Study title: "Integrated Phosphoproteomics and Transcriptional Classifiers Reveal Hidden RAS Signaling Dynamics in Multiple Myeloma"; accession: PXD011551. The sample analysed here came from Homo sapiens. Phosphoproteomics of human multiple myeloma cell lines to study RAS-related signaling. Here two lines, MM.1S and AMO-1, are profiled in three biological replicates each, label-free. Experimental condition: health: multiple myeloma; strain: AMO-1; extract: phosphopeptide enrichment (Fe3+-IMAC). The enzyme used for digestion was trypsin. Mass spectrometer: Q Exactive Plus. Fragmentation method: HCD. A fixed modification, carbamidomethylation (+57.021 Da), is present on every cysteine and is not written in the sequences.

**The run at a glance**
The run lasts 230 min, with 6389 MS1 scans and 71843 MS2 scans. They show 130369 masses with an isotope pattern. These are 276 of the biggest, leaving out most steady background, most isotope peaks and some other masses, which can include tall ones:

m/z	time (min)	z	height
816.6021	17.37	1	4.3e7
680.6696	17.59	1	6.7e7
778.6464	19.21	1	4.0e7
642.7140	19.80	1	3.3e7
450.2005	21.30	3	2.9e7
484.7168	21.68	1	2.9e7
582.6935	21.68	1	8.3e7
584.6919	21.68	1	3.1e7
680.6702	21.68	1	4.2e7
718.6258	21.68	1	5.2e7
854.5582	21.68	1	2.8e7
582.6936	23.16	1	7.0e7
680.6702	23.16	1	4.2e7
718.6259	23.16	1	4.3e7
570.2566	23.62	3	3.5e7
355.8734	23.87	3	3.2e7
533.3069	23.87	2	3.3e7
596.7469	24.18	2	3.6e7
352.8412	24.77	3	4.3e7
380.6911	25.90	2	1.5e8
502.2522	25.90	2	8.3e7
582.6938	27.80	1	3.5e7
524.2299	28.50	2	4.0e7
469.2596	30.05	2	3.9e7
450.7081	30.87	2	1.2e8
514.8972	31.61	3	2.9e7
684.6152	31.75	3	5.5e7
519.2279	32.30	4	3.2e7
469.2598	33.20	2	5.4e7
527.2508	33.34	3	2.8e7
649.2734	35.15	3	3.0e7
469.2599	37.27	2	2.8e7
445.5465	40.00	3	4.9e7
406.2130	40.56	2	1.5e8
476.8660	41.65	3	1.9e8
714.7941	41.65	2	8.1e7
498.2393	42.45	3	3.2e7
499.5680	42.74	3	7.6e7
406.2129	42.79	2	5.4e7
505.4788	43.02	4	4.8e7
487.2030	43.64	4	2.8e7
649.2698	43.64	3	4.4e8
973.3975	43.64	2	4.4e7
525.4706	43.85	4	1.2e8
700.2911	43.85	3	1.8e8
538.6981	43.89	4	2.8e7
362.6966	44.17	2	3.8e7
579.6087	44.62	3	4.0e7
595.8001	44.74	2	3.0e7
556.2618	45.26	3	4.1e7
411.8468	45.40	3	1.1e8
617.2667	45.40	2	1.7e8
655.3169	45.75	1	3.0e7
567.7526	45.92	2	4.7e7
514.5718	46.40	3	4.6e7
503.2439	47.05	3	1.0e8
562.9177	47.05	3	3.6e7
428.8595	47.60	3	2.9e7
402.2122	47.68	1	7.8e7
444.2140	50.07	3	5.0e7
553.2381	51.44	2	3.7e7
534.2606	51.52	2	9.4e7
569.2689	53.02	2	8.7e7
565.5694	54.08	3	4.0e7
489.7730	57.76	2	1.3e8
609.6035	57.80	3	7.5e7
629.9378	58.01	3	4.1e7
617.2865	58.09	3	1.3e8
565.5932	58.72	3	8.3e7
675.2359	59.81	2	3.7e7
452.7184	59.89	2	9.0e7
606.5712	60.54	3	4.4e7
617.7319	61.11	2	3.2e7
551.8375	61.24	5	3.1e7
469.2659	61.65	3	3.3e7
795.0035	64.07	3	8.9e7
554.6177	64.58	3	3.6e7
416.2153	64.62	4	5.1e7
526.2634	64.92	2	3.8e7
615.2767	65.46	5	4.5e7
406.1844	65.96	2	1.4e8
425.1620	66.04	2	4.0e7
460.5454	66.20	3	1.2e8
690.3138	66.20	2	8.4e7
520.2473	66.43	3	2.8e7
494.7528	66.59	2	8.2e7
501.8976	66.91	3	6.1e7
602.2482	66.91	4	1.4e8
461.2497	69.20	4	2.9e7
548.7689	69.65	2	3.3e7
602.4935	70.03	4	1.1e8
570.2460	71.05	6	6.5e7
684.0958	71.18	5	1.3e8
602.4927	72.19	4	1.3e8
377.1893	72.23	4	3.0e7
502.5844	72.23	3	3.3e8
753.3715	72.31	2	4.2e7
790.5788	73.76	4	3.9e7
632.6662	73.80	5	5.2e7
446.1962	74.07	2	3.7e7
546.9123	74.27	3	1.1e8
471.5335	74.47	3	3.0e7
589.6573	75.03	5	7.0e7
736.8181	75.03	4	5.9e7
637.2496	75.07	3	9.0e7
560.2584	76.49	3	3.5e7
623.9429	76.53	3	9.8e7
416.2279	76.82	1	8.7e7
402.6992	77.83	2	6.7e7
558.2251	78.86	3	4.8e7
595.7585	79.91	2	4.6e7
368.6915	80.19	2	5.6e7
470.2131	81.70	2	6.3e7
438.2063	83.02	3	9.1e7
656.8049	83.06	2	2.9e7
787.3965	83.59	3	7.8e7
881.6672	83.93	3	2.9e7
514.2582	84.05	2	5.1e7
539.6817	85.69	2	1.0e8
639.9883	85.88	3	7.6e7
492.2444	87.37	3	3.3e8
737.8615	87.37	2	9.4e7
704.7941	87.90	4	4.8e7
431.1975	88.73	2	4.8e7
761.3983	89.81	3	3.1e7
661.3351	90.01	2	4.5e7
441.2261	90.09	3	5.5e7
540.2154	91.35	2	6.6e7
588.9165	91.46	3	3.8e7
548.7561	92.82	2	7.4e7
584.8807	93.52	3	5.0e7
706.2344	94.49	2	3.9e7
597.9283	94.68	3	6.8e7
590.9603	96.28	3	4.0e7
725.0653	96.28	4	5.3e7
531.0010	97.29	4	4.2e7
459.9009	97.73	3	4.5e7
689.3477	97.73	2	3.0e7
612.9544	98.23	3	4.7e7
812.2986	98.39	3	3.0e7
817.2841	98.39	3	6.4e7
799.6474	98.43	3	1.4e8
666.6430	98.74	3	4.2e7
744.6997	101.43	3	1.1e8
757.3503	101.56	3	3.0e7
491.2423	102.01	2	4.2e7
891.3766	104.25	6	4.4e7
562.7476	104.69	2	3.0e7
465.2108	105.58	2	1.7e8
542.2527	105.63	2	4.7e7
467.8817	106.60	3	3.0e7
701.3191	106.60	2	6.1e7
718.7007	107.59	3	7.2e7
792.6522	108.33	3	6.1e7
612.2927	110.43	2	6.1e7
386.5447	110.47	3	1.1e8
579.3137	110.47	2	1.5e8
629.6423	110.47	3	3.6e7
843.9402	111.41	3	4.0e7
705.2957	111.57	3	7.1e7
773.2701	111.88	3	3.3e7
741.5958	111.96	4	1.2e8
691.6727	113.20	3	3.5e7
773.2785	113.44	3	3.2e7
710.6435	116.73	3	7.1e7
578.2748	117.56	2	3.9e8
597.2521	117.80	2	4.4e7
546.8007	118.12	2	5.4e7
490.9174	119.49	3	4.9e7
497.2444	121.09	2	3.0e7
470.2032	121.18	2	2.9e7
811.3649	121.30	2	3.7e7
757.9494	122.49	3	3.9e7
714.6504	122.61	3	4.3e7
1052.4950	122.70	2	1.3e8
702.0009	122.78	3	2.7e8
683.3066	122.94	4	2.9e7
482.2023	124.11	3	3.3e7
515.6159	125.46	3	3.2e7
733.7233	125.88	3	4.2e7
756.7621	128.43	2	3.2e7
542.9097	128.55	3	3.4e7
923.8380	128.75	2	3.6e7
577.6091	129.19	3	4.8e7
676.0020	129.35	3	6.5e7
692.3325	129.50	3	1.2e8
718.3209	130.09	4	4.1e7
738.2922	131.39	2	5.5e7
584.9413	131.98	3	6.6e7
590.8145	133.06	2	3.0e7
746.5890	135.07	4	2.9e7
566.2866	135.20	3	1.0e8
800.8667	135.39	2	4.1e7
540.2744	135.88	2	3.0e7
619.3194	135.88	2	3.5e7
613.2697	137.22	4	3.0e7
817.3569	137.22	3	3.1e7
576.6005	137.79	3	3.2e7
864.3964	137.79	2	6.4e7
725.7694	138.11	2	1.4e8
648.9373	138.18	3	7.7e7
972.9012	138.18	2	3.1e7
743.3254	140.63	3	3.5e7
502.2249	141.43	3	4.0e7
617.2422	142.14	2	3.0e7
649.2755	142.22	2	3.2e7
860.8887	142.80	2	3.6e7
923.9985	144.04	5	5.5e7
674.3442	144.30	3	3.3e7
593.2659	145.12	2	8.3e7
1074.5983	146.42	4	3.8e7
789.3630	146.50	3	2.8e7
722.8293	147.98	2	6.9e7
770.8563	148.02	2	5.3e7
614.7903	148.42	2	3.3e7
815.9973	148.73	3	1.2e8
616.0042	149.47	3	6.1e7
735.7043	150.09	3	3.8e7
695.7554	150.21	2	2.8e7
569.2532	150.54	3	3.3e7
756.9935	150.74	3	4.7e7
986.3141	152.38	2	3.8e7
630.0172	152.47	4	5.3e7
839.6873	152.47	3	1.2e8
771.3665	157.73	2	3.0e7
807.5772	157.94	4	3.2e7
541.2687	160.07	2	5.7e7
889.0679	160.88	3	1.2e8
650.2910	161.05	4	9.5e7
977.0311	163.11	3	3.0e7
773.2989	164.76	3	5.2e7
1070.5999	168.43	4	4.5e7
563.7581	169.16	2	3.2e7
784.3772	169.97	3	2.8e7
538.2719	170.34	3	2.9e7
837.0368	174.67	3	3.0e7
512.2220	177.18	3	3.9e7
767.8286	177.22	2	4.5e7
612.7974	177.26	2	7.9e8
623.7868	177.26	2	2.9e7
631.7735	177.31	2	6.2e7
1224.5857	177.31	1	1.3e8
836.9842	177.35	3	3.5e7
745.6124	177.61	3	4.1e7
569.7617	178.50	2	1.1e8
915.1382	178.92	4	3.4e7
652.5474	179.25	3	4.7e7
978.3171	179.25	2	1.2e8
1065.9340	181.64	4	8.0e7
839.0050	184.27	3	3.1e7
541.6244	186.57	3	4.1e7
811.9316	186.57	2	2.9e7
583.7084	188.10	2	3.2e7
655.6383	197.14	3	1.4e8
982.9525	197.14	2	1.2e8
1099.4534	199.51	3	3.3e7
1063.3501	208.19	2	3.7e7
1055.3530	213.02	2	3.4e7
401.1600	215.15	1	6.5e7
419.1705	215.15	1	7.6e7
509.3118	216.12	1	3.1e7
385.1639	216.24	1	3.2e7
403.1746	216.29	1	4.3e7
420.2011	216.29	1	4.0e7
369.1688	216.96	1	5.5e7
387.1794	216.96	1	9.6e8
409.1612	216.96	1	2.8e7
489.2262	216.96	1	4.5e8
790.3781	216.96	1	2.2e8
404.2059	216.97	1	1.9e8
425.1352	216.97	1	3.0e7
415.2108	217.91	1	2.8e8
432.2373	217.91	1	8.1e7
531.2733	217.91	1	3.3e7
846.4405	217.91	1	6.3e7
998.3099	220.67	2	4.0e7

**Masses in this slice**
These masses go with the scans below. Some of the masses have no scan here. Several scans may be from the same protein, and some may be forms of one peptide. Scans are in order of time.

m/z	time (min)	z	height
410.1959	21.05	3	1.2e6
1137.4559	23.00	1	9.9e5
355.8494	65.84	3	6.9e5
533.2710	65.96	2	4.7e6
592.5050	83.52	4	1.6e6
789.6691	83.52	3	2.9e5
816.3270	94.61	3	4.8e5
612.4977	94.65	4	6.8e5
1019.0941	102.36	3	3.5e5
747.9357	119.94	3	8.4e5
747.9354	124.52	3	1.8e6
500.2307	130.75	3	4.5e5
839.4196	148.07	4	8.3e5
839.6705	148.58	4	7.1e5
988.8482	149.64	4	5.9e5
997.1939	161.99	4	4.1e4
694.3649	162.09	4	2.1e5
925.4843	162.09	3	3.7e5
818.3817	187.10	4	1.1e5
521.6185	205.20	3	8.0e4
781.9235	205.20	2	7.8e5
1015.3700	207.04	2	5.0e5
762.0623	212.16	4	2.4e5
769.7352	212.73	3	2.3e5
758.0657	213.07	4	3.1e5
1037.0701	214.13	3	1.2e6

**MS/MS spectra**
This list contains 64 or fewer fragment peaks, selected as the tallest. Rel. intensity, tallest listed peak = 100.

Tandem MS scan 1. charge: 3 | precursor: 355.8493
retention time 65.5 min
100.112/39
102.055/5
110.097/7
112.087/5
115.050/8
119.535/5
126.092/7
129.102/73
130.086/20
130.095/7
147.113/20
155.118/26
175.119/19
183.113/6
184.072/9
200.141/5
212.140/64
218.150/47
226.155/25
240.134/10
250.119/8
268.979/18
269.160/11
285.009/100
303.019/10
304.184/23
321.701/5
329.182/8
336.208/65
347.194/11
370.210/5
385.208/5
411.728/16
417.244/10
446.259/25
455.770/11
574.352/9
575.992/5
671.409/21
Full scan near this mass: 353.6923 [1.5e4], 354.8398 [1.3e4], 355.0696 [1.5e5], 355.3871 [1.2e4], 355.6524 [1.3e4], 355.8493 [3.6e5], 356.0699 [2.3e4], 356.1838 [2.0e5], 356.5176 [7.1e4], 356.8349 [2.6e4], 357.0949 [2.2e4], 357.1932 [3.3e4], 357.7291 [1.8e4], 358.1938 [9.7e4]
Best candidate: GGS(ph)LPKVEAK (firm, 99%)
Annotated peaks: 102.055 immonium E, 115.050 b2, 129.102 y1-H2O, 130.086 y1-NH3, 147.113 y1, 184.072 b3-H3PO4, 200.141 y2-H2O, 218.150 y2, 329.182 y3-H2O, 336.208 y6++, 347.194 y3, 446.259 y4, 455.770 y9-H3PO4++, 574.352 y5, 671.409 y6

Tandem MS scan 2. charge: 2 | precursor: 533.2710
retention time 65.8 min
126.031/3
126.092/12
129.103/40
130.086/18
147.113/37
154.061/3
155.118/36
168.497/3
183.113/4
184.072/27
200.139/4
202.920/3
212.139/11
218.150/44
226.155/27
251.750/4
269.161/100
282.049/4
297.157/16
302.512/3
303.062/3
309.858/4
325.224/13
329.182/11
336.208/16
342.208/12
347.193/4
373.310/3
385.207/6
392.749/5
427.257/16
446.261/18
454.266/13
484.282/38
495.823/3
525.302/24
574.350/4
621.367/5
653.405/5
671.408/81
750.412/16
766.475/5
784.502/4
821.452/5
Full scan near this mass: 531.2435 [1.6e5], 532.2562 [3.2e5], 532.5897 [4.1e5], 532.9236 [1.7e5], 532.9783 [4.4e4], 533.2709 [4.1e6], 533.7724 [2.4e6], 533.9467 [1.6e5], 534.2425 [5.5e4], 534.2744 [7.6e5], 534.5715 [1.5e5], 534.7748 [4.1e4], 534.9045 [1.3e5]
Same neutral mass as scan 1, in a different charge state and at about the same time. Shared peaks include scan 1's y1, y2, y3, y4, y6 and y6++.
Best candidate: GGS(ph)LPKVEAK (firm, 99%)
Annotated peaks: 129.103 y1-H2O, 130.086 y1-NH3, 147.113 y1, 184.072 b3-H3PO4, 200.139 y2-H2O, 218.150 y2, 226.155 int. PK, 282.049 b3, 297.157 b4-H3PO4, 325.224 int. PKV, 329.182 y3-H2O, 336.208 y6++, 347.193 y3, 392.749 y7++, 427.257 y8-H3PO4++, 446.261 y4, 454.266 int. PKVE, 484.282 parent-H3PO4++, 525.302 int. PKVEA, 621.367 b7-H3PO4, 653.405 y6-H2O, 671.408 y6, 750.412 b8-H3PO4, 766.475 y7-H2O, 821.452 b9-H3PO4

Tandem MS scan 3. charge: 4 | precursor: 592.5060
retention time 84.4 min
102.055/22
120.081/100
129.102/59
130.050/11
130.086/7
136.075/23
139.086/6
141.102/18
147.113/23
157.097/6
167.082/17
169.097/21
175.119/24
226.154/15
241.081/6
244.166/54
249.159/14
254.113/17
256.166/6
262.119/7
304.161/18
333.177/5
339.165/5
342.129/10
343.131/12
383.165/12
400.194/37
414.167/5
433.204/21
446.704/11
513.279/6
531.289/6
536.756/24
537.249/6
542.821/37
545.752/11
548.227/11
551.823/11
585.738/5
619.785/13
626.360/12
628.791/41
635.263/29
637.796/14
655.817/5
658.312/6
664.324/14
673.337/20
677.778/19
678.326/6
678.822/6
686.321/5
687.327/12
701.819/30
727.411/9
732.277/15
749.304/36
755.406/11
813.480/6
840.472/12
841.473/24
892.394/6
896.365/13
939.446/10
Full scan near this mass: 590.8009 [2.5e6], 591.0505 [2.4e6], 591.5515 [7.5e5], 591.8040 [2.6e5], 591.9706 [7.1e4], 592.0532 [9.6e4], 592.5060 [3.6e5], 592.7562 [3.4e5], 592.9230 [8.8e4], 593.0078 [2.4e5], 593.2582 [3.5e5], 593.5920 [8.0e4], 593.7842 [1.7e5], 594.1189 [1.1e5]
Best candidate: ERERDHS(ph)PTPSVFNSDEER (good, 95%)
Annotated peaks: 102.055 a1, 120.081 immonium F, 175.119 y1, 304.161 y2, 433.204 y3, 446.704 b7-H3PO4++, 545.752 b9-H3PO4++, 548.227 y4, 585.738 b9-H2O++, 635.263 y5, 637.796 b11-H3PO4++, 677.778 b11-H2O++, 686.321 b5, 687.327 b12-H3PO4++, 732.277 y6-NH3, 749.304 y6, 892.394 b7-H3PO4, 896.365 y7

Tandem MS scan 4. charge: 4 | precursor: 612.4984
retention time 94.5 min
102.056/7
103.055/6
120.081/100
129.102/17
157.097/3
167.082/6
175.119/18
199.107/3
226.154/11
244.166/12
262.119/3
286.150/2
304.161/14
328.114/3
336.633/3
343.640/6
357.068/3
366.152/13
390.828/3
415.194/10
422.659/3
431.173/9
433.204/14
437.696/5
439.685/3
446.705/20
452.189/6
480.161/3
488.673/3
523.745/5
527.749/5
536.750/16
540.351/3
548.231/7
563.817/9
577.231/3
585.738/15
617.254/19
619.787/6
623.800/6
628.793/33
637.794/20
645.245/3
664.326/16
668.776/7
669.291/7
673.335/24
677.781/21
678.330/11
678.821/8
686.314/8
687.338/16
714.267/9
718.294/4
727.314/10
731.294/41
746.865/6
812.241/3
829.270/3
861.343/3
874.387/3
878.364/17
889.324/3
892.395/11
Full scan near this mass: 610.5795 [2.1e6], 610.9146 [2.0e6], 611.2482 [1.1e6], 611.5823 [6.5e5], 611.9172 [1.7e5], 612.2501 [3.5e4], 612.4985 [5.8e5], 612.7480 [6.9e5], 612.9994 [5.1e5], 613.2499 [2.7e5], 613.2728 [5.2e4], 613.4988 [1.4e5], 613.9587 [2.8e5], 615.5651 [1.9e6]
Compared with scan 3, this peptide measures about 79.97 Da heavier. The peaks in common include that scan's b5, y1, y2, y3 and y4. Shifted by that mass: that scan's y6 to 829.270.
Best candidate: ERERDHS(ph)PTPSVFNS(ph)DEER (good, 90%) or ERERDHSPT(ph)PSVFNS(ph)DEER (speculative, 5%)
The site of the modification is ambiguous.
Annotated peaks (first sequence): 102.056 a1, 120.081 immonium F, 175.119 y1, 199.107 int. PT, 262.119 int. FN, 286.150 b2, 304.161 y2, 366.152 y6-H3PO4++, 415.194 b3, 433.204 y3, 439.685 y7-H3PO4++, 446.705 b7-H3PO4++, 480.161 y7-NH3++, 488.673 y7++, 548.231 y4, 585.738 b9-H2O++, 617.254 y5-H3PO4, 637.794 b11-H3PO4++, 669.291 b5-NH3, 677.781 b11-H2O++, 686.314 b5, 687.338 b12-H3PO4++, 727.314 b12-H2O++, 731.294 y6-H3PO4, 812.241 y6-NH3, 829.270 y6, 878.364 y7-H3PO4, 892.395 b7-H3PO4

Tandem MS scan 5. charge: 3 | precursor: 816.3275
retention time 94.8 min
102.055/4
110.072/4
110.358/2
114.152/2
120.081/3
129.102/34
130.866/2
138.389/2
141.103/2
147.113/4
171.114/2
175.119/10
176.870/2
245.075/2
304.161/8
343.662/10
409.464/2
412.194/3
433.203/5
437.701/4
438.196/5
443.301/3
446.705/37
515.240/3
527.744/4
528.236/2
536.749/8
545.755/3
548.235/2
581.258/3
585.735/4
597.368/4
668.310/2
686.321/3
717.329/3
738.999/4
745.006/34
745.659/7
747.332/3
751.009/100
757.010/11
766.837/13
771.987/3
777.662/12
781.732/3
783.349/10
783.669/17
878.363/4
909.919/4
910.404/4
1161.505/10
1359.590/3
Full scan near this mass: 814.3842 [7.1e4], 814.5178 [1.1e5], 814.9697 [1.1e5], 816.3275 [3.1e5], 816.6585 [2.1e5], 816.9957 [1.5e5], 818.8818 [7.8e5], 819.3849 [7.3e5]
Same neutral mass as scan 4, in a different charge state and at about the same time. Shared peaks include scan 4's b5, y1, y2, y3 and y4.
Best candidate: ERERDHS(ph)PTPSVFNS(ph)DEER (fair, 70%) or ERERDHSPT(ph)PSVFNS(ph)DEER (speculative, 20%) or ERERDHS(ph)PTPS(ph)VFNSDEER (speculative, 5%)
The site of the modification is ambiguous.
Annotated peaks (first sequence): 102.055 a1, 110.072 immonium H, 120.081 immonium F, 175.119 y1, 304.161 y2, 343.662 b5++, 412.194 b6++, 433.203 y3, 446.705 b7-H3PO4++, 545.755 b9-H3PO4++, 548.235 y4, 581.258 y10-H3PO4++, 585.735 b9-H2O++, 668.310 b5-H2O, 686.321 b5, 783.669 parent-H3PO4+++, 878.363 y7-H3PO4, 1161.505 y10-H3PO4

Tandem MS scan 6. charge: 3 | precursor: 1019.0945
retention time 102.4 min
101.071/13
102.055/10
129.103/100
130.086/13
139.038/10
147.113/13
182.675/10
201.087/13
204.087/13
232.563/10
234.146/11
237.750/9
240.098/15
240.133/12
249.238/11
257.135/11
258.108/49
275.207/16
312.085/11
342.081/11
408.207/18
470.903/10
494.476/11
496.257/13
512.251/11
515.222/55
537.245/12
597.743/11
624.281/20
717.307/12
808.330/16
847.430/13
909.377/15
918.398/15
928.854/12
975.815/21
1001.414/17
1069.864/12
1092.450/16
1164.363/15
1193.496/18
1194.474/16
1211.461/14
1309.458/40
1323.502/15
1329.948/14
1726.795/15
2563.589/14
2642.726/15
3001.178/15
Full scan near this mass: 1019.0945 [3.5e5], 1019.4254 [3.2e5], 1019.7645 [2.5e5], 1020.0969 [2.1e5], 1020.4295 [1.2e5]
Best candidate: SKENMAQESSIQEQGVTSNTS(ph)DSESSSK (good, 85%)
Annotated peaks: 101.071 immonium Q, 102.055 immonium E, 129.103 y1-H2O, 130.086 y1-NH3, 147.113 y1, 234.146 y2, 408.207 y4, 537.245 y5, 624.281 y6, 808.330 y8-H3PO4, 909.377 y9-H3PO4, 918.398 b8, 1092.450 b10, 1309.458 y12

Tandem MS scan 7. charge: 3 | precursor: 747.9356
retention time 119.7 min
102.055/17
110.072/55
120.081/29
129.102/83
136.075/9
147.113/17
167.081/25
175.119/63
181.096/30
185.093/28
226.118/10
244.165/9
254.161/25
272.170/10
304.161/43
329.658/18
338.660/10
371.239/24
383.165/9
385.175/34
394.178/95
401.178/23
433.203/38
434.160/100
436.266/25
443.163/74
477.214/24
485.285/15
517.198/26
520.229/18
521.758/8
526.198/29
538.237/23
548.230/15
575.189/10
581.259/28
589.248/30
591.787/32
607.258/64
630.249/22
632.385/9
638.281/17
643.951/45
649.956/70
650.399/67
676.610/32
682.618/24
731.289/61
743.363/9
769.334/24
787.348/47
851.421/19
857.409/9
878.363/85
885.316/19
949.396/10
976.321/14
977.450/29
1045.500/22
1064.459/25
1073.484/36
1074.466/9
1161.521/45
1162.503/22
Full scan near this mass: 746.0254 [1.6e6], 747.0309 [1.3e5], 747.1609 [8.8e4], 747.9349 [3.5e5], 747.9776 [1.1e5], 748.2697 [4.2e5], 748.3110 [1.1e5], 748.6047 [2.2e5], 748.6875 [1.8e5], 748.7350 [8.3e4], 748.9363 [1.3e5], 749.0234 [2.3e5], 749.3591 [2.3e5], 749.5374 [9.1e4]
Relative to scan 3, this peptide measures about 125.21 Da lighter. Shared peaks include that scan's y1, y2, y3 and y4.
Best candidate: ERDHS(ph)PT(ph)PSVFNS(ph)DEER (firm, 98%)
Annotated peaks: 102.055 a1, 110.072 immonium H, 120.081 immonium F, 167.081 int. PS-H2O, 175.119 y1, 185.093 int. PS, 304.161 y2, 383.165 b3-H2O, 401.178 b3, 433.203 y3, 443.163 b7-H3PO4++, 520.229 b4-H2O, 538.237 b4, 548.230 y4, 575.189 b9-H2O++, 581.259 y10-H3PO4++, 607.258 b5-H3PO4, 630.249 y10++, 731.289 y6-H3PO4, 878.363 y7-H3PO4, 885.316 b7-H3PO4, 1064.459 y9-H3PO4, 1161.521 y10-H3PO4

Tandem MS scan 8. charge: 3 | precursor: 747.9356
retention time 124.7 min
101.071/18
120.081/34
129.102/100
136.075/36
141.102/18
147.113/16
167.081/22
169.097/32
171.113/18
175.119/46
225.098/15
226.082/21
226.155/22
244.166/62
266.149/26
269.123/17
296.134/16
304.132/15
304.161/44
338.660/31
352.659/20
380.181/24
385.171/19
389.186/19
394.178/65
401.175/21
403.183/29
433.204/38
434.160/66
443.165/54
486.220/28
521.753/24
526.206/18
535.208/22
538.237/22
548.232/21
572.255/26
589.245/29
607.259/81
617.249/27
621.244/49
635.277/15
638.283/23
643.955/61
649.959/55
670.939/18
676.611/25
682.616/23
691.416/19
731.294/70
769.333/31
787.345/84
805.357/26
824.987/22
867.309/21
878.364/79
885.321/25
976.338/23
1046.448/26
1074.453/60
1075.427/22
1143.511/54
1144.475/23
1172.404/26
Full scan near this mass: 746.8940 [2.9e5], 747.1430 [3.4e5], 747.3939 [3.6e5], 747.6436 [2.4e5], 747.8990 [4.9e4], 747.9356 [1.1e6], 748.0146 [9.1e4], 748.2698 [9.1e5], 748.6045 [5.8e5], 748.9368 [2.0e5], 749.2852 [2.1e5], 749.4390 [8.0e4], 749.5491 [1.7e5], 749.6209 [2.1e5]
Same precursor as scan 7, but 5 min later. A modification may sit on another residue here, which would move the fragments between the two sites. Shared peaks include that scan's b3, b4, y1, y2, y3 and y4.
Best candidate: ERDHS(ph)PTPS(ph)VFNS(ph)DEER (good, 90%) or ERDHS(ph)PT(ph)PSVFNS(ph)DEER (speculative, 5%)
The site of the modification is ambiguous.
Annotated peaks (first sequence): 120.081 immonium F, 175.119 y1, 269.123 b2-NH3, 304.132 b5-H3PO4++, 304.161 y2, 352.659 b6-H3PO4++, 401.175 b3, 403.183 b7-H3PO4++, 433.204 y3, 443.165 b7-H2O++, 535.208 b9-H3PO4++, 538.237 b4, 548.232 y4, 607.259 b5-H3PO4, 617.249 y5-H3PO4, 621.244 y10-H3PO4++, 731.294 y6-H3PO4, 805.357 b7-H3PO4, 878.364 y7-H3PO4, 885.321 b7-H2O, 976.338 y7

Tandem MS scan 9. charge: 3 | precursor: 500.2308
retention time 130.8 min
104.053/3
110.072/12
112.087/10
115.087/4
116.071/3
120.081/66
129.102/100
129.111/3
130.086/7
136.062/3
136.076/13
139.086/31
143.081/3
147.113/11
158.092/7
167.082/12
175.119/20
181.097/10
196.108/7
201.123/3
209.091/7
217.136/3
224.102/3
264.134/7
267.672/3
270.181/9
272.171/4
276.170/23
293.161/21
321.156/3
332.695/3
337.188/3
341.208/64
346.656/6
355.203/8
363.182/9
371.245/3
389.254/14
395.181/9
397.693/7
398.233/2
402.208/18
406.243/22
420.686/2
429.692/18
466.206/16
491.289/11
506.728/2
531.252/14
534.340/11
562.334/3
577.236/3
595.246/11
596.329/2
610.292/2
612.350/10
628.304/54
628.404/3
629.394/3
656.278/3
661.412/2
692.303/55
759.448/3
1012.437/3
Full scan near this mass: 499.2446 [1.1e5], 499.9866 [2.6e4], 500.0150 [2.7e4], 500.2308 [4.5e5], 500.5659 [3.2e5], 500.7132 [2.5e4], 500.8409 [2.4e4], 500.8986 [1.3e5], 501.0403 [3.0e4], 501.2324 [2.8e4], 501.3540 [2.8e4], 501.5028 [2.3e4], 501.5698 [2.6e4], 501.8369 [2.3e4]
Best candidate: FKIPGS(ph)PPESM(ox)GR (firm, 99%)
Annotated peaks: 104.053 immonium M, 112.087 immonium R-NH3, 120.081 immonium F, 158.092 y1-NH3, 175.119 y1, 272.171 b5++, 276.170 b2, 346.656 y6++, 355.203 b7-H3PO4++, 363.182 y7-CH4SO++, 371.245 b3-H2O, 389.254 b3, 395.181 y7++, 402.208 y4-CH4SO, 429.692 y8-H3PO4++, 466.206 y4, 506.728 y10-H3PO4++, 531.252 y5-CH4SO, 577.236 y5-H2O, 595.246 y5, 612.350 b6-H3PO4, 628.304 y6-CH4SO, 692.303 y6

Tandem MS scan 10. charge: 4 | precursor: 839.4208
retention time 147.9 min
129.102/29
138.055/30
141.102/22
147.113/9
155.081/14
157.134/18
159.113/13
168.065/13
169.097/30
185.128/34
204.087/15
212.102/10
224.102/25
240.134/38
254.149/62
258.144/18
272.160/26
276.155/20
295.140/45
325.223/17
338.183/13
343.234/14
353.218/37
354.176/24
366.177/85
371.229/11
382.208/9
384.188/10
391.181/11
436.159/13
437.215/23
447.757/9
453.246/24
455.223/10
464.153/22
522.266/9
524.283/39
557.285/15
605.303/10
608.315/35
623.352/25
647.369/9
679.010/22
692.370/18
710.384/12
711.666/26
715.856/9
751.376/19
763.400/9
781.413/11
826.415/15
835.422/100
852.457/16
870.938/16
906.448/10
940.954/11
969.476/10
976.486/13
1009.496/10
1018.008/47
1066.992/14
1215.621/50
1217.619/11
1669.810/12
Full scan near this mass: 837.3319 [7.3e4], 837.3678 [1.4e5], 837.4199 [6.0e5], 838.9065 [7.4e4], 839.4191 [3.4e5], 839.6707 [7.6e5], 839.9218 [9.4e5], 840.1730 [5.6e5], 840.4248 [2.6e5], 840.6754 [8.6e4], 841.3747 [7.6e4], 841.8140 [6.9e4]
Best candidate: LASVPAGGAVAVSAAPGS(ph)AAPAAGSAPAAAEEKKDEK (firm, 99%)
Annotated peaks: 129.102 y1-H2O, 141.102 int. PA-CO, 147.113 y1, 155.081 int. PG, 157.134 a2, 169.097 int. PA, 185.128 b2, 240.134 int. AAP, 254.149 b3-H2O, 258.144 y2-H2O, 272.160 b3, 276.155 y2, 343.234 a4, 353.218 b4-H2O, 354.176 int. PAGGA, 371.229 b4, 384.188 int. PAAGS, 391.181 y3, 453.246 int. PAGGAV, 455.223 int. PAAGSA, 464.153 int. PGS(ph)AA, 557.285 y17+++, 608.315 y11++, 647.369 y5, 711.666 y22+++, 715.856 y14++, 751.376 y15++, 826.415 y17-H2O++, 835.422 y17++, 870.938 y18++, 906.448 y19++, 969.476 y21-H3PO4++, 976.486 y8, 1018.008 y22-H3PO4++, 1066.992 y22++, 1215.621 y11, 1217.619 y27-H3PO4++

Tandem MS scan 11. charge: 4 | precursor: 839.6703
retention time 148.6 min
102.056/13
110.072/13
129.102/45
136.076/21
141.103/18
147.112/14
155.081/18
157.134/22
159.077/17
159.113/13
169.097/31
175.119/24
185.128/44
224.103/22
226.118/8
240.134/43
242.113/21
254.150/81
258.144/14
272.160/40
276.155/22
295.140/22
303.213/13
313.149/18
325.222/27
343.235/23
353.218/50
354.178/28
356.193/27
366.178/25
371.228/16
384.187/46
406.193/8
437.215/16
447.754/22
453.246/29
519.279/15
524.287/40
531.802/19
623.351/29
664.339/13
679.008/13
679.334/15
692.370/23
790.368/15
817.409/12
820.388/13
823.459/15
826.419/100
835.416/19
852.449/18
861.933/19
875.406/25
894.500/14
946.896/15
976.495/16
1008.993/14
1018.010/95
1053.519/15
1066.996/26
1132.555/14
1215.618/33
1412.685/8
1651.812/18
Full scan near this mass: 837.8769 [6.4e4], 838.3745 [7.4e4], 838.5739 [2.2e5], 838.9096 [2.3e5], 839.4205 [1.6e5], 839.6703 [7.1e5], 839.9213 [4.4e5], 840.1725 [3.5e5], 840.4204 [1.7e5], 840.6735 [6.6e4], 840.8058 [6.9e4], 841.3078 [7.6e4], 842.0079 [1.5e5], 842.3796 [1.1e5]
Best candidate: LASVPAGGAVAVSAAPGSAAPAAGS(ph)APAAAEEKKDEK selected as M+1 (good, 90%)
Annotated peaks: 102.056 immonium E, 129.102 y1-H2O, 141.103 int. PA-CO, 147.112 y1, 155.081 int. PG, 157.134 a2, 159.077 int. AS, 169.097 int. PA, 185.128 b2, 224.103 int. PGS-H2O, 226.118 int. PAG, 240.134 int. AAP, 242.113 int. PGS, 254.150 b3-H2O, 258.144 y2-H2O, 272.160 b3, 276.155 y2, 313.149 int. APGS, 343.235 a4, 353.218 b4-H2O, 354.178 int. PAGGA, 371.228 b4, 384.187 int. PGSAA, 453.246 int. PAGGAV, 519.279 y4, 823.459 b10, 826.419 y17-H3PO4++, 861.933 y18-H3PO4++, 875.406 y17++, 894.500 b11, 976.495 y8, 1018.010 y22-H3PO4++, 1053.519 y23-H3PO4++, 1066.996 y22++, 1132.555 y25-H3PO4++, 1215.618 y11

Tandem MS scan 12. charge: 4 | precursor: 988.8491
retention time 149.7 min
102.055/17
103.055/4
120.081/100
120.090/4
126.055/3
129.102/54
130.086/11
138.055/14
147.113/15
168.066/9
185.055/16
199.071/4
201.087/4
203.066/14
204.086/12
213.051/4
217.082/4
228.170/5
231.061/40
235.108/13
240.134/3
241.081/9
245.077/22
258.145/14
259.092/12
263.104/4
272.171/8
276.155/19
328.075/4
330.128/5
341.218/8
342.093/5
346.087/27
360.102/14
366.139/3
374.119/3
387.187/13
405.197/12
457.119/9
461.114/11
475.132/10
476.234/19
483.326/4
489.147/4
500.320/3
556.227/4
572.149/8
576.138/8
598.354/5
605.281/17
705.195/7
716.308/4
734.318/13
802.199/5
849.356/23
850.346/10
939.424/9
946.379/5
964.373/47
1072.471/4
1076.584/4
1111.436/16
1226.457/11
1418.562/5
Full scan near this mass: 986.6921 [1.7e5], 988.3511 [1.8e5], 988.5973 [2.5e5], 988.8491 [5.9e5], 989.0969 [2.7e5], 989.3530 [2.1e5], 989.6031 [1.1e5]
Best candidate: VKLAADEDDDDDDEEDDDEDDDDDDFDDEEAEEK selected as M+2 (good, 90%)
Annotated peaks: 102.055 immonium E, 120.081 immonium F, 129.102 y1-H2O, 130.086 y1-NH3, 147.113 y1, 201.087 int. EA, 203.066 int. DD-CO, 217.082 int. DE-CO, 228.170 b2, 231.061 int. DD, 235.108 int. DF-CO, 241.081 int. EE-H2O, 245.077 int. DE, 258.145 y2-H2O, 259.092 int. EE, 263.104 int. DF, 276.155 y2, 330.128 int. EEA, 342.093 int. DED-H2O, 346.087 int. DDD, 360.102 int. DED, 374.119 int. DEE, 387.187 y3-H2O, 405.197 y3, 461.114 int. DDDD, 475.132 int. DEDD, 476.234 y4, 483.326 b5, 489.147 int. DDEE, 556.227 y9++, 598.354 b6, 605.281 y5, 716.308 y6-H2O, 734.318 y6, 849.356 y7, 939.424 b9-H2O, 946.379 y8-H2O, 964.373 y8, 1072.471 b10, 1111.436 y9, 1226.457 y10

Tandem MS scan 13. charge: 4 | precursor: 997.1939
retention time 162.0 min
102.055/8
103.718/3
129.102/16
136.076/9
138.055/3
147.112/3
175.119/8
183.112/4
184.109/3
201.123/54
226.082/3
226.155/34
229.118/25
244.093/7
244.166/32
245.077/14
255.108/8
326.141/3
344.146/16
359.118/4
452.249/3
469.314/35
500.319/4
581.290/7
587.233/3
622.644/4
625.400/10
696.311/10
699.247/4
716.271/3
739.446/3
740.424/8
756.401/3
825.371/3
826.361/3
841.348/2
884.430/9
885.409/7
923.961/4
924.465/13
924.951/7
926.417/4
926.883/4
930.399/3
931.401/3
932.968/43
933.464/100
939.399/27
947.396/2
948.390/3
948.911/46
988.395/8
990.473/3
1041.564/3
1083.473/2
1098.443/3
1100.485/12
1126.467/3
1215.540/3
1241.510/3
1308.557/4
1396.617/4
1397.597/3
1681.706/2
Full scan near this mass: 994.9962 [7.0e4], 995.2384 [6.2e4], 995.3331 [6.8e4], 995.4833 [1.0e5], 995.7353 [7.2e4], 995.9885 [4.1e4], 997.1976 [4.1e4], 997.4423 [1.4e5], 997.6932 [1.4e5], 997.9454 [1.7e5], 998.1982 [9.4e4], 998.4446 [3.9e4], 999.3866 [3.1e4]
Best candidate: DLDENEVERPEEENAS(ph)ANPPSGIEDETAENGVPKPK (good, 85%)
Annotated peaks: 102.055 immonium E, 129.102 y1-H2O, 147.112 y1, 201.123 a2, 226.082 int. EN-H2O, 226.155 y2-H2O, 229.118 b2, 244.093 int. EN, 244.166 y2, 245.077 int. DE, 344.146 b3, 359.118 int. DEN, 452.249 int. PPSGI, 469.314 y4, 581.290 int. PPSGIE, 587.233 b5, 625.400 y6, 699.247 b6-NH3, 716.271 b6, 739.446 y7, 841.348 b14-NH3++, 884.430 y17++, 923.961 y18-H2O++, 924.465 y18-NH3++, 930.399 y26+++, 932.968 y18++, 1083.473 b9-NH3, 1100.485 b9, 1308.557 b11-H2O, 1681.706 b14-NH3

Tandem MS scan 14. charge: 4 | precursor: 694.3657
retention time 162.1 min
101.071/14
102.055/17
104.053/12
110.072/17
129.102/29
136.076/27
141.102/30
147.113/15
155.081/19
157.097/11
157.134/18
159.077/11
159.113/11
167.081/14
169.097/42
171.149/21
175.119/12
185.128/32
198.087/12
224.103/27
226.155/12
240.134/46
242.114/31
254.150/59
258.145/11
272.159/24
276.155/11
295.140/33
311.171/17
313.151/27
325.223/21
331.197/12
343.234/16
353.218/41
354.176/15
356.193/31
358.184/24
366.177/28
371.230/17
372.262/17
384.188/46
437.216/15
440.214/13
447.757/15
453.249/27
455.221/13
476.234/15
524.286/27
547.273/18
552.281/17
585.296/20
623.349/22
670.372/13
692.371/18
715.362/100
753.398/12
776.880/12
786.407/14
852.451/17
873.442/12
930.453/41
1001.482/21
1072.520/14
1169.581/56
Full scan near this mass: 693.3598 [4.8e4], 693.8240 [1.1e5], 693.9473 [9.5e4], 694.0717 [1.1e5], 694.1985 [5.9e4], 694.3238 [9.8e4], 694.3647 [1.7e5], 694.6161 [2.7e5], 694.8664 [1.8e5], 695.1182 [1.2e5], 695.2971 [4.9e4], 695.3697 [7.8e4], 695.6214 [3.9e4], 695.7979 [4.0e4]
Compared with scan 10, this peptide measures about 580.22 Da lighter. Recurring here: scan 10's b2, b3, b4, y1 and y2. Moved by the same mass, divided by the ion's charge: scan 10's y22++ to 776.880 (y18++ here).
Best candidate: LASVPAGGAVAVSAAPGSAAPAAGSAPAAAEEK (good, 90%)
Annotated peaks: 102.055 immonium E, 129.102 y1-H2O, 141.102 int. PA-CO, 147.113 y1, 155.081 int. PG, 157.134 a2, 159.077 int. AS, 169.097 int. PA, 185.128 b2, 224.103 int. PGS-H2O, 240.134 int. AAP, 242.114 int. PGS, 254.150 b3-H2O, 258.145 y2-H2O, 272.159 b3, 276.155 y2, 311.171 int. AAPA, 313.151 int. APGS, 343.234 a4, 353.218 b4-H2O, 354.176 int. PAGGA, 358.184 y7++, 371.230 b4, 384.188 int. PGSAA, 437.216 y9++, 440.214 int. PAAAE, 476.234 y4, 547.273 y5, 585.296 y13++, 715.362 y7, 776.880 y18++, 786.407 y8, 873.442 y9, 930.453 y10, 1001.482 y11, 1072.520 y12, 1169.581 y13

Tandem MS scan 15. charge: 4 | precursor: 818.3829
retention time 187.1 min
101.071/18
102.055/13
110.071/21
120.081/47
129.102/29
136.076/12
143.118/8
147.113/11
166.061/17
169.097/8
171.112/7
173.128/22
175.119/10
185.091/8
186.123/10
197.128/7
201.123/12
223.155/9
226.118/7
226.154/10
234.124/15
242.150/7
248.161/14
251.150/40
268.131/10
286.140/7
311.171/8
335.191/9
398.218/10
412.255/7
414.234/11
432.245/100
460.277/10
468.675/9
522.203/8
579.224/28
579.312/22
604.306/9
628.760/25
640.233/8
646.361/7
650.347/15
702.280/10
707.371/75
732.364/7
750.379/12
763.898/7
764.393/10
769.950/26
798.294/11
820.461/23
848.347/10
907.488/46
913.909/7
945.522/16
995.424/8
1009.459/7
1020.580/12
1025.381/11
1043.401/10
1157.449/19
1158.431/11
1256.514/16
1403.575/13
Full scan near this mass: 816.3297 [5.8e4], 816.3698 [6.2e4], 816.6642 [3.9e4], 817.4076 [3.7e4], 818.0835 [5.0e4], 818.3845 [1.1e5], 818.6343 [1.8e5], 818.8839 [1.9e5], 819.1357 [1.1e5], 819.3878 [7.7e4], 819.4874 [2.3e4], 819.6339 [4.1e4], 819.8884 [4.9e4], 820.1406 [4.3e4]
Best candidate: N(deam)GDSQHSASSANVFPKES(ph)PTQISIGAFPSTK (good, 90%)
Annotated peaks: 101.071 immonium Q, 102.055 immonium E, 110.071 immonium H, 120.081 immonium F, 129.102 y1-H2O, 143.118 int. IG-CO, 147.113 y1, 171.112 int. IG, 173.128 int. IS-CO, 185.091 int. PS, 201.123 int. IS, 226.154 int. PK, 242.150 int. QI, 248.161 y2, 268.131 int. PST-H2O, 286.140 int. PST, 335.191 y3, 414.234 y4-H2O, 432.245 y4, 522.203 b11++, 579.224 b12++, 579.312 y5, 628.760 b13++, 640.233 b6, 650.347 y6, 707.371 y7, 798.294 b8, 820.461 y8, 907.488 y9, 913.909 b18-H3PO4++, 1020.580 y10, 1025.381 b11-H2O, 1043.401 b11, 1157.449 b12, 1256.514 b13, 1403.575 b14

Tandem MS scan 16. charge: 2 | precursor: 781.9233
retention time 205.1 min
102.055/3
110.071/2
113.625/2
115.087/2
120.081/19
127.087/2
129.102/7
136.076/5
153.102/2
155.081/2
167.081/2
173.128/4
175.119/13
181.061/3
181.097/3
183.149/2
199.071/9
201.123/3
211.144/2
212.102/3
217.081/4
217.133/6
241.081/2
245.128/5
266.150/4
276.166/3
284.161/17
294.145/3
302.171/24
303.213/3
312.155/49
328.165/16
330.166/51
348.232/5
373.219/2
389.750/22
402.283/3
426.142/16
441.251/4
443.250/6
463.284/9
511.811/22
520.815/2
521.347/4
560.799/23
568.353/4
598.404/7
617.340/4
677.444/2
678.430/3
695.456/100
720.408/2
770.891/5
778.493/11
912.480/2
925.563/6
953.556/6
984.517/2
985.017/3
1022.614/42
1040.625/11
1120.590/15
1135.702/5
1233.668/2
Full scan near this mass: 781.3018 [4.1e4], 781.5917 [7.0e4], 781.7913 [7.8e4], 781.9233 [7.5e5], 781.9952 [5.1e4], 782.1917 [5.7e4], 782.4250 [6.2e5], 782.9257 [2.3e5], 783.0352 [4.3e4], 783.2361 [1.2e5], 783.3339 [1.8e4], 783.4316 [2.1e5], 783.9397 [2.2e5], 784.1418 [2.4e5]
Best candidate: (ac)-SSILPFT(ph)PPVVKR (firm, 99%)
Annotated peaks: 102.055 a1, 120.081 immonium F, 173.128 int. SI-CO, 175.119 y1, 183.149 int. LP-CO, 199.071 b2-H2O, 201.123 int. SI, 211.144 int. LP, 217.081 b2, 217.133 int. PF-CO, 245.128 int. PF, 302.171 a3, 303.213 y2, 312.155 b3-H2O, 330.166 b3, 348.232 y6++, 389.750 y7-H3PO4++, 402.283 y3, 426.142 int. PFT(ph), 443.250 b4, 463.284 y8-H3PO4++, 511.811 y9-H3PO4++, 521.347 int. PPVVK, 560.799 y9++, 568.353 y10-H3PO4++, 598.404 y5, 617.340 y10++, 678.430 y6-NH3, 695.456 y6, 778.493 y7-H3PO4, 925.563 y8-H3PO4, 1022.614 y9-H3PO4, 1120.590 y9, 1135.702 y10-H3PO4, 1233.668 y10

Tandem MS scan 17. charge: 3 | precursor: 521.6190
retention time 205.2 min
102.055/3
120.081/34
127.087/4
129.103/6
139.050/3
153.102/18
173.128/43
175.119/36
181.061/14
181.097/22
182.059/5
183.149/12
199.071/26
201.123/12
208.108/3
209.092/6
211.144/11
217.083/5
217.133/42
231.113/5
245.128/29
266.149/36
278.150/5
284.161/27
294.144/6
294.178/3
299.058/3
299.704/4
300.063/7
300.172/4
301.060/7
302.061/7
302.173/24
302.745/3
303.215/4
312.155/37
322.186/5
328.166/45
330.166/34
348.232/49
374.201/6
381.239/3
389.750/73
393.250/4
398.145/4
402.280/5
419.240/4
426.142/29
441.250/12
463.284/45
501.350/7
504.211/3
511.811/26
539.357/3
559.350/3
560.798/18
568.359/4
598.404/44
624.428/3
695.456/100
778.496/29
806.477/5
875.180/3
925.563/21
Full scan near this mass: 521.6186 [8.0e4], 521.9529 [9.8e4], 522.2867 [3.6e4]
Same neutral mass as scan 16, in a different charge state and at about the same time. The peaks in common include that scan's b3, y1, y2, y3, y5, y6, y6++ and y9++.
Best candidate: (ac)-SSILPFT(ph)PPVVKR (firm, 99%)
Annotated peaks: 102.055 a1, 120.081 immonium F, 173.128 int. SI-CO, 175.119 y1, 183.149 int. LP-CO, 199.071 b2-H2O, 201.123 int. SI, 211.144 int. LP, 217.083 b2, 217.133 int. PF-CO, 245.128 int. PF, 299.704 y5++, 302.173 a3, 303.215 y2, 312.155 b3-H2O, 330.166 b3, 348.232 y6++, 389.750 y7-H3PO4++, 393.250 int. PPVV, 402.280 y3, 426.142 int. PFT(ph), 463.284 y8-H3PO4++, 501.350 y4, 511.811 y9-H3PO4++, 560.798 y9++, 598.404 y5, 695.456 y6, 778.496 y7-H3PO4, 925.563 y8-H3PO4

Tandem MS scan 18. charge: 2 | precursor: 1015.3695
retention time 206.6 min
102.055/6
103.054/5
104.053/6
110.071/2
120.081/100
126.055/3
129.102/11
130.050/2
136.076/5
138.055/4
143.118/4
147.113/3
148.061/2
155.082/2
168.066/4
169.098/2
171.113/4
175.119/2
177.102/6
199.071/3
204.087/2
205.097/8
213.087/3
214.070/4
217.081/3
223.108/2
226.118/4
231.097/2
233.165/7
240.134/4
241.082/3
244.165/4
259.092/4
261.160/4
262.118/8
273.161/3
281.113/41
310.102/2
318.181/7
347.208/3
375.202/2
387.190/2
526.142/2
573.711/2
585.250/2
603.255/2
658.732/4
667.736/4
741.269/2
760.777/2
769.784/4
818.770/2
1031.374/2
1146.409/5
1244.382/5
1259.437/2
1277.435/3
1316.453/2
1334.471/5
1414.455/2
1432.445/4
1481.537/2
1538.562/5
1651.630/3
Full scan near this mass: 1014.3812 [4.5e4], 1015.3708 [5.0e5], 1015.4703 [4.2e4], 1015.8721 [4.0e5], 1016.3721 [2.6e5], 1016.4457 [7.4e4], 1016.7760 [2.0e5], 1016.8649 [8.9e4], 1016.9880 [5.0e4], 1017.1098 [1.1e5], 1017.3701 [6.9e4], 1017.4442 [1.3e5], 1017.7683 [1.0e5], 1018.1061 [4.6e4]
Best candidate: KEESEES(ph)DDDMGFGLFD (good, 90%) or KEES(ph)EESDDDMGFGLFD (speculative, 10%)
The site of the modification is ambiguous.
Annotated peaks (first sequence): 102.055 immonium E, 104.053 immonium M, 120.081 immonium F, 143.118 int. GL-CO, 171.113 int. GL, 177.102 int. GF-CO, 199.071 int. ES-H2O, 205.097 int. GF, 217.081 int. ES, 231.097 int. EE-CO, 233.165 int. LF-CO, 240.134 b2-H2O, 241.082 int. EE-H2O, 259.092 int. EE, 261.160 int. LF, 262.118 int. GFG, 281.113 y2, 318.181 int. FGL, 375.202 int. GFGL, 387.190 b3, 573.711 b10-H3PO4++, 585.250 b5-H2O, 603.255 b5, 667.736 b12-H3PO4++, 741.269 b13-H3PO4++, 769.784 b14-H3PO4++, 818.770 b14++, 1031.374 b9-H3PO4, 1146.409 b10-H3PO4, 1244.382 b10, 1277.435 b11-H3PO4, 1334.471 b12-H3PO4, 1432.445 b12, 1481.537 b13-H3PO4, 1538.562 b14-H3PO4, 1651.630 b15-H3PO4

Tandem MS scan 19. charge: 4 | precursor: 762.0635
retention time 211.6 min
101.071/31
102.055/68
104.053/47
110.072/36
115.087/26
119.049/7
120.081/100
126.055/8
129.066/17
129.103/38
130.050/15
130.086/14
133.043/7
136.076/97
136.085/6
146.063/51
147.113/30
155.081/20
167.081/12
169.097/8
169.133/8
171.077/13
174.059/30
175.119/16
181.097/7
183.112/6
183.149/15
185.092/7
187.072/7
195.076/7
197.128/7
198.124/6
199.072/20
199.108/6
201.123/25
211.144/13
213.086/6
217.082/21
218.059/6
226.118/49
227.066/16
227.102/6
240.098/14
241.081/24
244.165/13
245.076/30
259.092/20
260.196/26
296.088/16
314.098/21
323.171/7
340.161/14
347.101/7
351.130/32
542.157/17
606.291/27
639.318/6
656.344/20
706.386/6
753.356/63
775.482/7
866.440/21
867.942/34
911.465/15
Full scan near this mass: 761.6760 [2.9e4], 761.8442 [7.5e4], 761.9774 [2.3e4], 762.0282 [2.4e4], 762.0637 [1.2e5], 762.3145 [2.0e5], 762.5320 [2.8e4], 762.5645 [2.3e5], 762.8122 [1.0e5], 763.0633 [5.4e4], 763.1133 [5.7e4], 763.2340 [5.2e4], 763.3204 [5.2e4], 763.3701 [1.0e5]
Best candidate: (ac)-MEDS(ph)M(ox)DMDMSPLRPQNYLFGCELK (speculative, 30%) or (ac)-MEDS(ph)MDMDM(ox)SPLRPQNYLFGCELK (speculative, 25%) or (ac)-MEDS(ph)MDM(ox)DMSPLRPQNYLFGCELK (speculative, 25%) or (ac)-MEDSM(ox)DMDMS(ph)PLRPQNYLFGCELK (speculative, 5%)
The site of the modification is ambiguous.
Annotated peaks (first sequence): 101.071 immonium Q, 102.055 immonium E, 104.053 immonium M, 120.081 immonium F, 129.103 y1-H2O, 130.086 y1-NH3, 133.043 immonium C(cam), 136.076 immonium Y, 146.063 a1, 147.113 y1, 167.081 int. SP-H2O, 174.059 b1, 183.149 int. PL-CO, 185.092 int. SP, 198.124 int. PQ-CO, 211.144 int. PL, 217.082 int. ED-CO, 218.059 int. GC, 226.118 int. PQ, 227.066 int. ED-H2O, 245.076 int. ED, 260.196 y2, 340.161 int. PQN, 347.101 int. GCE, 606.291 y5, 753.356 y6, 866.440 y7, 867.942 y14++, 911.465 y15++

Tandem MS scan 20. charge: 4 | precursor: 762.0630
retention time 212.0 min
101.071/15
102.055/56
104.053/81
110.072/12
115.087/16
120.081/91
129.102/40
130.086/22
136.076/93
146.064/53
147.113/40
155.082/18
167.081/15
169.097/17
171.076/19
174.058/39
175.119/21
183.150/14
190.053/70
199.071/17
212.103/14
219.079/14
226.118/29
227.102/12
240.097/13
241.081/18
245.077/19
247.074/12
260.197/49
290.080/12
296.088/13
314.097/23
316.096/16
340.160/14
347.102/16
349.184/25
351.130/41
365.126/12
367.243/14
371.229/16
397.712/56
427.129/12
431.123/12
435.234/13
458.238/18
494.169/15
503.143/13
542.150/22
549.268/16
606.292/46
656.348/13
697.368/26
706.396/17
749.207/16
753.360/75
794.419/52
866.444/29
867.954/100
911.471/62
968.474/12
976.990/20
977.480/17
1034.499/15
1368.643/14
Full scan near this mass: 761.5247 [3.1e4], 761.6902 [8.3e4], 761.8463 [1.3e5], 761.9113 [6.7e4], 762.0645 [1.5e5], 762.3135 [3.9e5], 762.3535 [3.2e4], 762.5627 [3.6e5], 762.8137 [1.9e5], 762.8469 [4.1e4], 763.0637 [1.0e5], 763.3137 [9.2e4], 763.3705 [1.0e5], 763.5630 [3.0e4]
Best candidate: (ac)-M(ox)EDS(ph)MDMDMSPLRPQNYLFGCELK (good, 85%) or (ac)-MEDS(ph)M(ox)DMDMSPLRPQNYLFGCELK (speculative, 10%)
The site of the modification is ambiguous.
Annotated peaks (first sequence): 101.071 immonium Q, 102.055 immonium E, 104.053 immonium M, 120.081 immonium F, 129.102 y1-H2O, 130.086 y1-NH3, 136.076 immonium Y, 147.113 y1, 190.053 b1, 219.079 int. MS, 226.118 int. PQ, 245.077 int. ED, 247.074 int. MD, 260.197 y2, 290.080 int. CE, 340.160 int. PQN, 347.102 int. GCE, 365.126 int. FGC, 367.243 int. PLR, 371.229 y3-H2O, 494.169 int. FGCE, 503.143 b4-H3PO4, 549.268 y4, 606.292 y5, 706.396 int. PLRPQN, 749.207 b6-H3PO4, 753.360 y6, 866.444 y7, 867.954 y14++, 911.471 y15++, 968.474 y16-NH3++, 976.990 y16++, 1034.499 y17++

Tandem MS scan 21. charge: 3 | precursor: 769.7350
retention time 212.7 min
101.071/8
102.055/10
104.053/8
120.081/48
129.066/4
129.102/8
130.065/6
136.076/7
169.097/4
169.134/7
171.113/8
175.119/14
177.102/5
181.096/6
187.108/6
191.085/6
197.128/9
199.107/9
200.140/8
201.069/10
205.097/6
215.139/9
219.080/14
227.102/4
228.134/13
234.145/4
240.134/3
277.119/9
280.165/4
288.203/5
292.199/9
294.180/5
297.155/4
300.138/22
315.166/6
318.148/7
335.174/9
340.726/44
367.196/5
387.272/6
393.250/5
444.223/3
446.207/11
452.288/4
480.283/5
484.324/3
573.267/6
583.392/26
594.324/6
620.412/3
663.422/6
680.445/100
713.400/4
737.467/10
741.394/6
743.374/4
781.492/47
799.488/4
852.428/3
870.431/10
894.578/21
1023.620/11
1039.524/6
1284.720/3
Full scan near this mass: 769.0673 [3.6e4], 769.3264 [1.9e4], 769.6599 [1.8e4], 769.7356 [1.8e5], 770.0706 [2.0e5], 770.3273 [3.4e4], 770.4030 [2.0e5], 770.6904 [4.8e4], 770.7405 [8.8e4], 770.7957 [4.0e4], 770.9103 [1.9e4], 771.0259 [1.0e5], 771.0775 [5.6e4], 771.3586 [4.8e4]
Best candidate: MSVQPTVS(ph)LGGFEITPPVVLR (good, 95%)
Annotated peaks: 101.071 immonium Q, 102.055 immonium E, 104.053 immonium M, 120.081 immonium F, 169.097 int. SV-H2O, 169.134 int. PV-CO, 171.113 int. LG, 175.119 y1, 177.102 int. GF-CO, 181.096 int. PT-H2O, 187.108 int. SV, 191.085 a2, 197.128 int. PV, 199.107 int. PT, 200.140 int. VQ-CO, 201.069 b2-H2O, 205.097 int. GF, 215.139 int. IT, 219.080 b2, 228.134 int. VQ, 277.119 int. FE, 288.203 y2, 292.199 y5++, 294.180 int. PPV, 297.155 int. SVQ-H2O, 300.138 b3-H2O, 315.166 int. SVQ, 318.148 b3, 340.726 y6++, 387.272 y3, 393.250 int. PPVV, 446.207 b4, 583.392 y5, 663.422 y6-NH3, 680.445 y6, 743.374 b7, 781.492 y7, 894.578 y8, 1023.620 y9, 1039.524 b11-H3PO4, 1284.720 y12

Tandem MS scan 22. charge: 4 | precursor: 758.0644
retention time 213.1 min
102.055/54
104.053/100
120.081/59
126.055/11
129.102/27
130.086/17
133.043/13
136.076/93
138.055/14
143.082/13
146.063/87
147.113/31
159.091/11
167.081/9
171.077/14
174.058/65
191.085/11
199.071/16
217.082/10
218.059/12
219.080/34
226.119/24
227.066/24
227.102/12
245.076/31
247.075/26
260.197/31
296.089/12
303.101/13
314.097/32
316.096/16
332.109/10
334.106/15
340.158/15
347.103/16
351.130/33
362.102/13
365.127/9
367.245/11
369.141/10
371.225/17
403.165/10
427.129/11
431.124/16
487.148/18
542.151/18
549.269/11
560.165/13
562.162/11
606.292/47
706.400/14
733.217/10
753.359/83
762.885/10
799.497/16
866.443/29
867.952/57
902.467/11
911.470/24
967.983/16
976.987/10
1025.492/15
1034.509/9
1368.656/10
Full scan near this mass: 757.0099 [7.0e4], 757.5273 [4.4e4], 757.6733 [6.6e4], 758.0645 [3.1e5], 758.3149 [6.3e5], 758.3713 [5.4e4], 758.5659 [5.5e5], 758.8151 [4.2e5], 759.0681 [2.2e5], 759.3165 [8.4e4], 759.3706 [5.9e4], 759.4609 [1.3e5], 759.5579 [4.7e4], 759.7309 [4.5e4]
Relative to scan 20, the neutral mass is about 15.99 Da lighter. The peaks in common include scan 20's y4, y5, y6, y7, y14++, y15++, y16++ and y17++. Shifted by that mass: scan 20's b1 to 174.058.
Best candidate: (ac)-MEDS(ph)MDMDMSPLRPQNYLFGCELK (fair, 80%) or (ac)-MEDSMDMDMS(ph)PLRPQNYLFGCELK (speculative, 15%)
The site of the modification is ambiguous.
Annotated peaks (first sequence): 102.055 immonium E, 104.053 immonium M, 120.081 immonium F, 129.102 y1-H2O, 130.086 y1-NH3, 133.043 immonium C(cam), 136.076 immonium Y, 146.063 a1, 147.113 y1, 174.058 b1, 191.085 int. MS-CO, 217.082 int. ED-CO, 218.059 int. GC, 219.080 int. MS, 226.119 int. PQ, 227.066 int. ED-H2O, 245.076 int. ED, 247.075 int. MD, 260.197 y2, 303.101 b2, 316.096 int. DMS-H2O, 334.106 int. DMS, 347.103 int. GCE, 362.102 int. DMD, 365.127 int. FGC, 367.245 int. PLR, 371.225 y3-H2O, 403.165 int. CEL, 487.148 b4-H3PO4, 549.269 y4, 606.292 y5, 706.400 int. PLRPQN, 733.217 b6-H3PO4, 753.359 y6, 762.885 y12++, 866.443 y7, 867.952 y14++, 902.467 y15-H2O++, 911.470 y15++, 967.983 y16-H2O++, 976.987 y16++, 1025.492 y17-H2O++, 1034.509 y17++, 1368.656 y11

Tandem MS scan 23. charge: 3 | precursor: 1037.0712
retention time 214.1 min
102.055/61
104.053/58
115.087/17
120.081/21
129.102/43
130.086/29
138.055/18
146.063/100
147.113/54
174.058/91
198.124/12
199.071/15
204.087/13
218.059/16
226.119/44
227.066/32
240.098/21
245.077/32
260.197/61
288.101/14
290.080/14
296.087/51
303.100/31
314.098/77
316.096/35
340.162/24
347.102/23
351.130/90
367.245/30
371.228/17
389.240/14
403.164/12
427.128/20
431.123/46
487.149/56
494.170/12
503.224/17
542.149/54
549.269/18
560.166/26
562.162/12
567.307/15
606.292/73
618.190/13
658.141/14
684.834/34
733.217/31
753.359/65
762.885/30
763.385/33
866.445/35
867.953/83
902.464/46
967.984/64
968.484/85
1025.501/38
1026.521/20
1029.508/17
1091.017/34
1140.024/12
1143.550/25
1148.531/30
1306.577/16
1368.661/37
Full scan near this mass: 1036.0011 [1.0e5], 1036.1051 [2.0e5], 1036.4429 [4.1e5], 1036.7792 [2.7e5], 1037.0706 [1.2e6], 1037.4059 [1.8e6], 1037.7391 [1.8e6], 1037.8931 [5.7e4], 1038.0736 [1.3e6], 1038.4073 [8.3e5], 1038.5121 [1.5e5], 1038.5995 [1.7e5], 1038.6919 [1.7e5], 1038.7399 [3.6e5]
Against scan 20, the neutral mass is about 63.97 Da heavier. Shared peaks include that scan's y1, y2, y4, y5, y6, y7 and y14++.
Best candidate: (ac)-MEDS(ph)MDMDMS(ph)PLRPQNYLFGCELK (firm, 99%)
Annotated peaks: 102.055 immonium E, 104.053 immonium M, 120.081 immonium F, 129.102 y1-H2O, 130.086 y1-NH3, 146.063 a1, 147.113 y1, 174.058 b1, 198.124 int. PQ-CO, 218.059 int. GC, 226.119 int. PQ, 227.066 int. ED-H2O, 245.077 int. ED, 260.197 y2, 290.080 int. CE, 303.100 b2, 340.162 int. PQN, 347.102 int. GCE, 367.245 int. PLR, 371.228 y3-H2O, 389.240 y3, 403.164 int. CEL, 487.149 b4-H3PO4, 494.170 int. FGCE, 503.224 int. PQNY, 549.269 y4, 606.292 y5, 618.190 b5-H3PO4, 684.834 y11++, 733.217 b6-H3PO4, 753.359 y6, 762.885 y12++, 763.385 y12++ M+1, 866.445 y7, 867.953 y14++, 902.464 y15-H3PO4++, 967.984 y16-H3PO4++, 968.484 y16-H3PO4++ M+1, 1025.501 y17-H3PO4++, 1029.508 y8, 1091.017 y18-H3PO4++, 1143.550 y9, 1148.531 y19-H3PO4++, 1368.661 y11

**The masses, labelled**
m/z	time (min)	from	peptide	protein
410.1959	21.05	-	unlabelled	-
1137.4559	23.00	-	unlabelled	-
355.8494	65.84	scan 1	GGS(ph)LPKVEAK	NPM1
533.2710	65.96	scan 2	GGS(ph)LPKVEAK	NPM1
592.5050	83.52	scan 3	ERERDHS(ph)PTPSVFNSDEER	FIP1L1
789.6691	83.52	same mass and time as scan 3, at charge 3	ERERDHS(ph)PTPSVFNSDEER	FIP1L1
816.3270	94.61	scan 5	ERERDHS(ph)PTPSVFNS(ph)DEER (site uncertain)	FIP1L1
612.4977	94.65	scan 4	ERERDHS(ph)PTPSVFNS(ph)DEER (site uncertain)	FIP1L1
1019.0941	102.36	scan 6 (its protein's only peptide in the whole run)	SKENMAQESSIQEQGVTSNTS(ph)DSESSSK	DLG3 (or a close relative) (rests on one peptide)
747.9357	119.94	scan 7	ERDHS(ph)PT(ph)PSVFNS(ph)DEER	FIP1L1
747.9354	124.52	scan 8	ERDHS(ph)PTPS(ph)VFNS(ph)DEER (site uncertain)	FIP1L1
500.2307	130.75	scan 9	FKIPGS(ph)PPESM(ox)GR	GDI2
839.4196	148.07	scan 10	LASVPAGGAVAVSAAPGS(ph)AAPAAGSAPAAAEEKKDEK	RPLP2
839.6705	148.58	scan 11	LASVPAGGAVAVSAAPGSAAPAAGS(ph)APAAAEEKKDEK selected as M+1	RPLP2
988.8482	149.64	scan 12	VKLAADEDDDDDDEEDDDEDDDDDDFDDEEAEEK selected as M+2	NPM1
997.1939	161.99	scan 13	DLDENEVERPEEENAS(ph)ANPPSGIEDETAENGVPKPK	FIP1L1
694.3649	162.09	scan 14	LASVPAGGAVAVSAAPGSAAPAAGSAPAAAEEK	RPLP2
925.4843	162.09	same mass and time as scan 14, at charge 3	LASVPAGGAVAVSAAPGSAAPAAGSAPAAAEEK	RPLP2
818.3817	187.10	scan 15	N(deam)GDSQHSASSANVFPKES(ph)PTQISIGAFPSTK	TASOR2
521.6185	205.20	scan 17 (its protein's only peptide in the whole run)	(ac)-SSILPFT(ph)PPVVKR	SMAD2 (rests on one peptide)
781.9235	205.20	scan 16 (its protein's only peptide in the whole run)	(ac)-SSILPFT(ph)PPVVKR	SMAD2 (rests on one peptide)
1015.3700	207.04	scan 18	KEESEES(ph)DDDMGFGLFD (site uncertain)	RPLP2 (or a close relative)
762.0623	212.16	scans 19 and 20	(ac)-M(ox)EDS(ph)MDMDMSPLRPQNYLFGCELK (site uncertain)	NPM1
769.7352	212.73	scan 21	MSVQPTVS(ph)LGGFEITPPVVLR	NPM1
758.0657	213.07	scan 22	(ac)-MEDS(ph)MDMDMSPLRPQNYLFGCELK (site uncertain)	NPM1
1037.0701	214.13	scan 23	(ac)-MEDS(ph)MDMDMS(ph)PLRPQNYLFGCELK	NPM1

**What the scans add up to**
- Scans 1, 2, 12, 19, 20, 21, 22 and 23: 4 peptides of Nucleophosmin (NPM1, P06748). These scans cover residues 1-24, 81-101, 156-189 and 258-267 of its 294 residues.
- Scans 3, 4, 5, 7, 8 and 13: 3 peptides of Pre-mRNA 3'-end-processing factor FIP1 (FIP1L1, Q6UN15). These scans cover residues 42-77 and 486-504 of its 594 residues.
- Scans 10, 11, 14 and 18: 3 peptides of Large ribosomal subunit protein P2 (RPLP2, P05387). These scans cover residues 62-115 of its 115 residues. 1 of the peptides could also come from a close relative.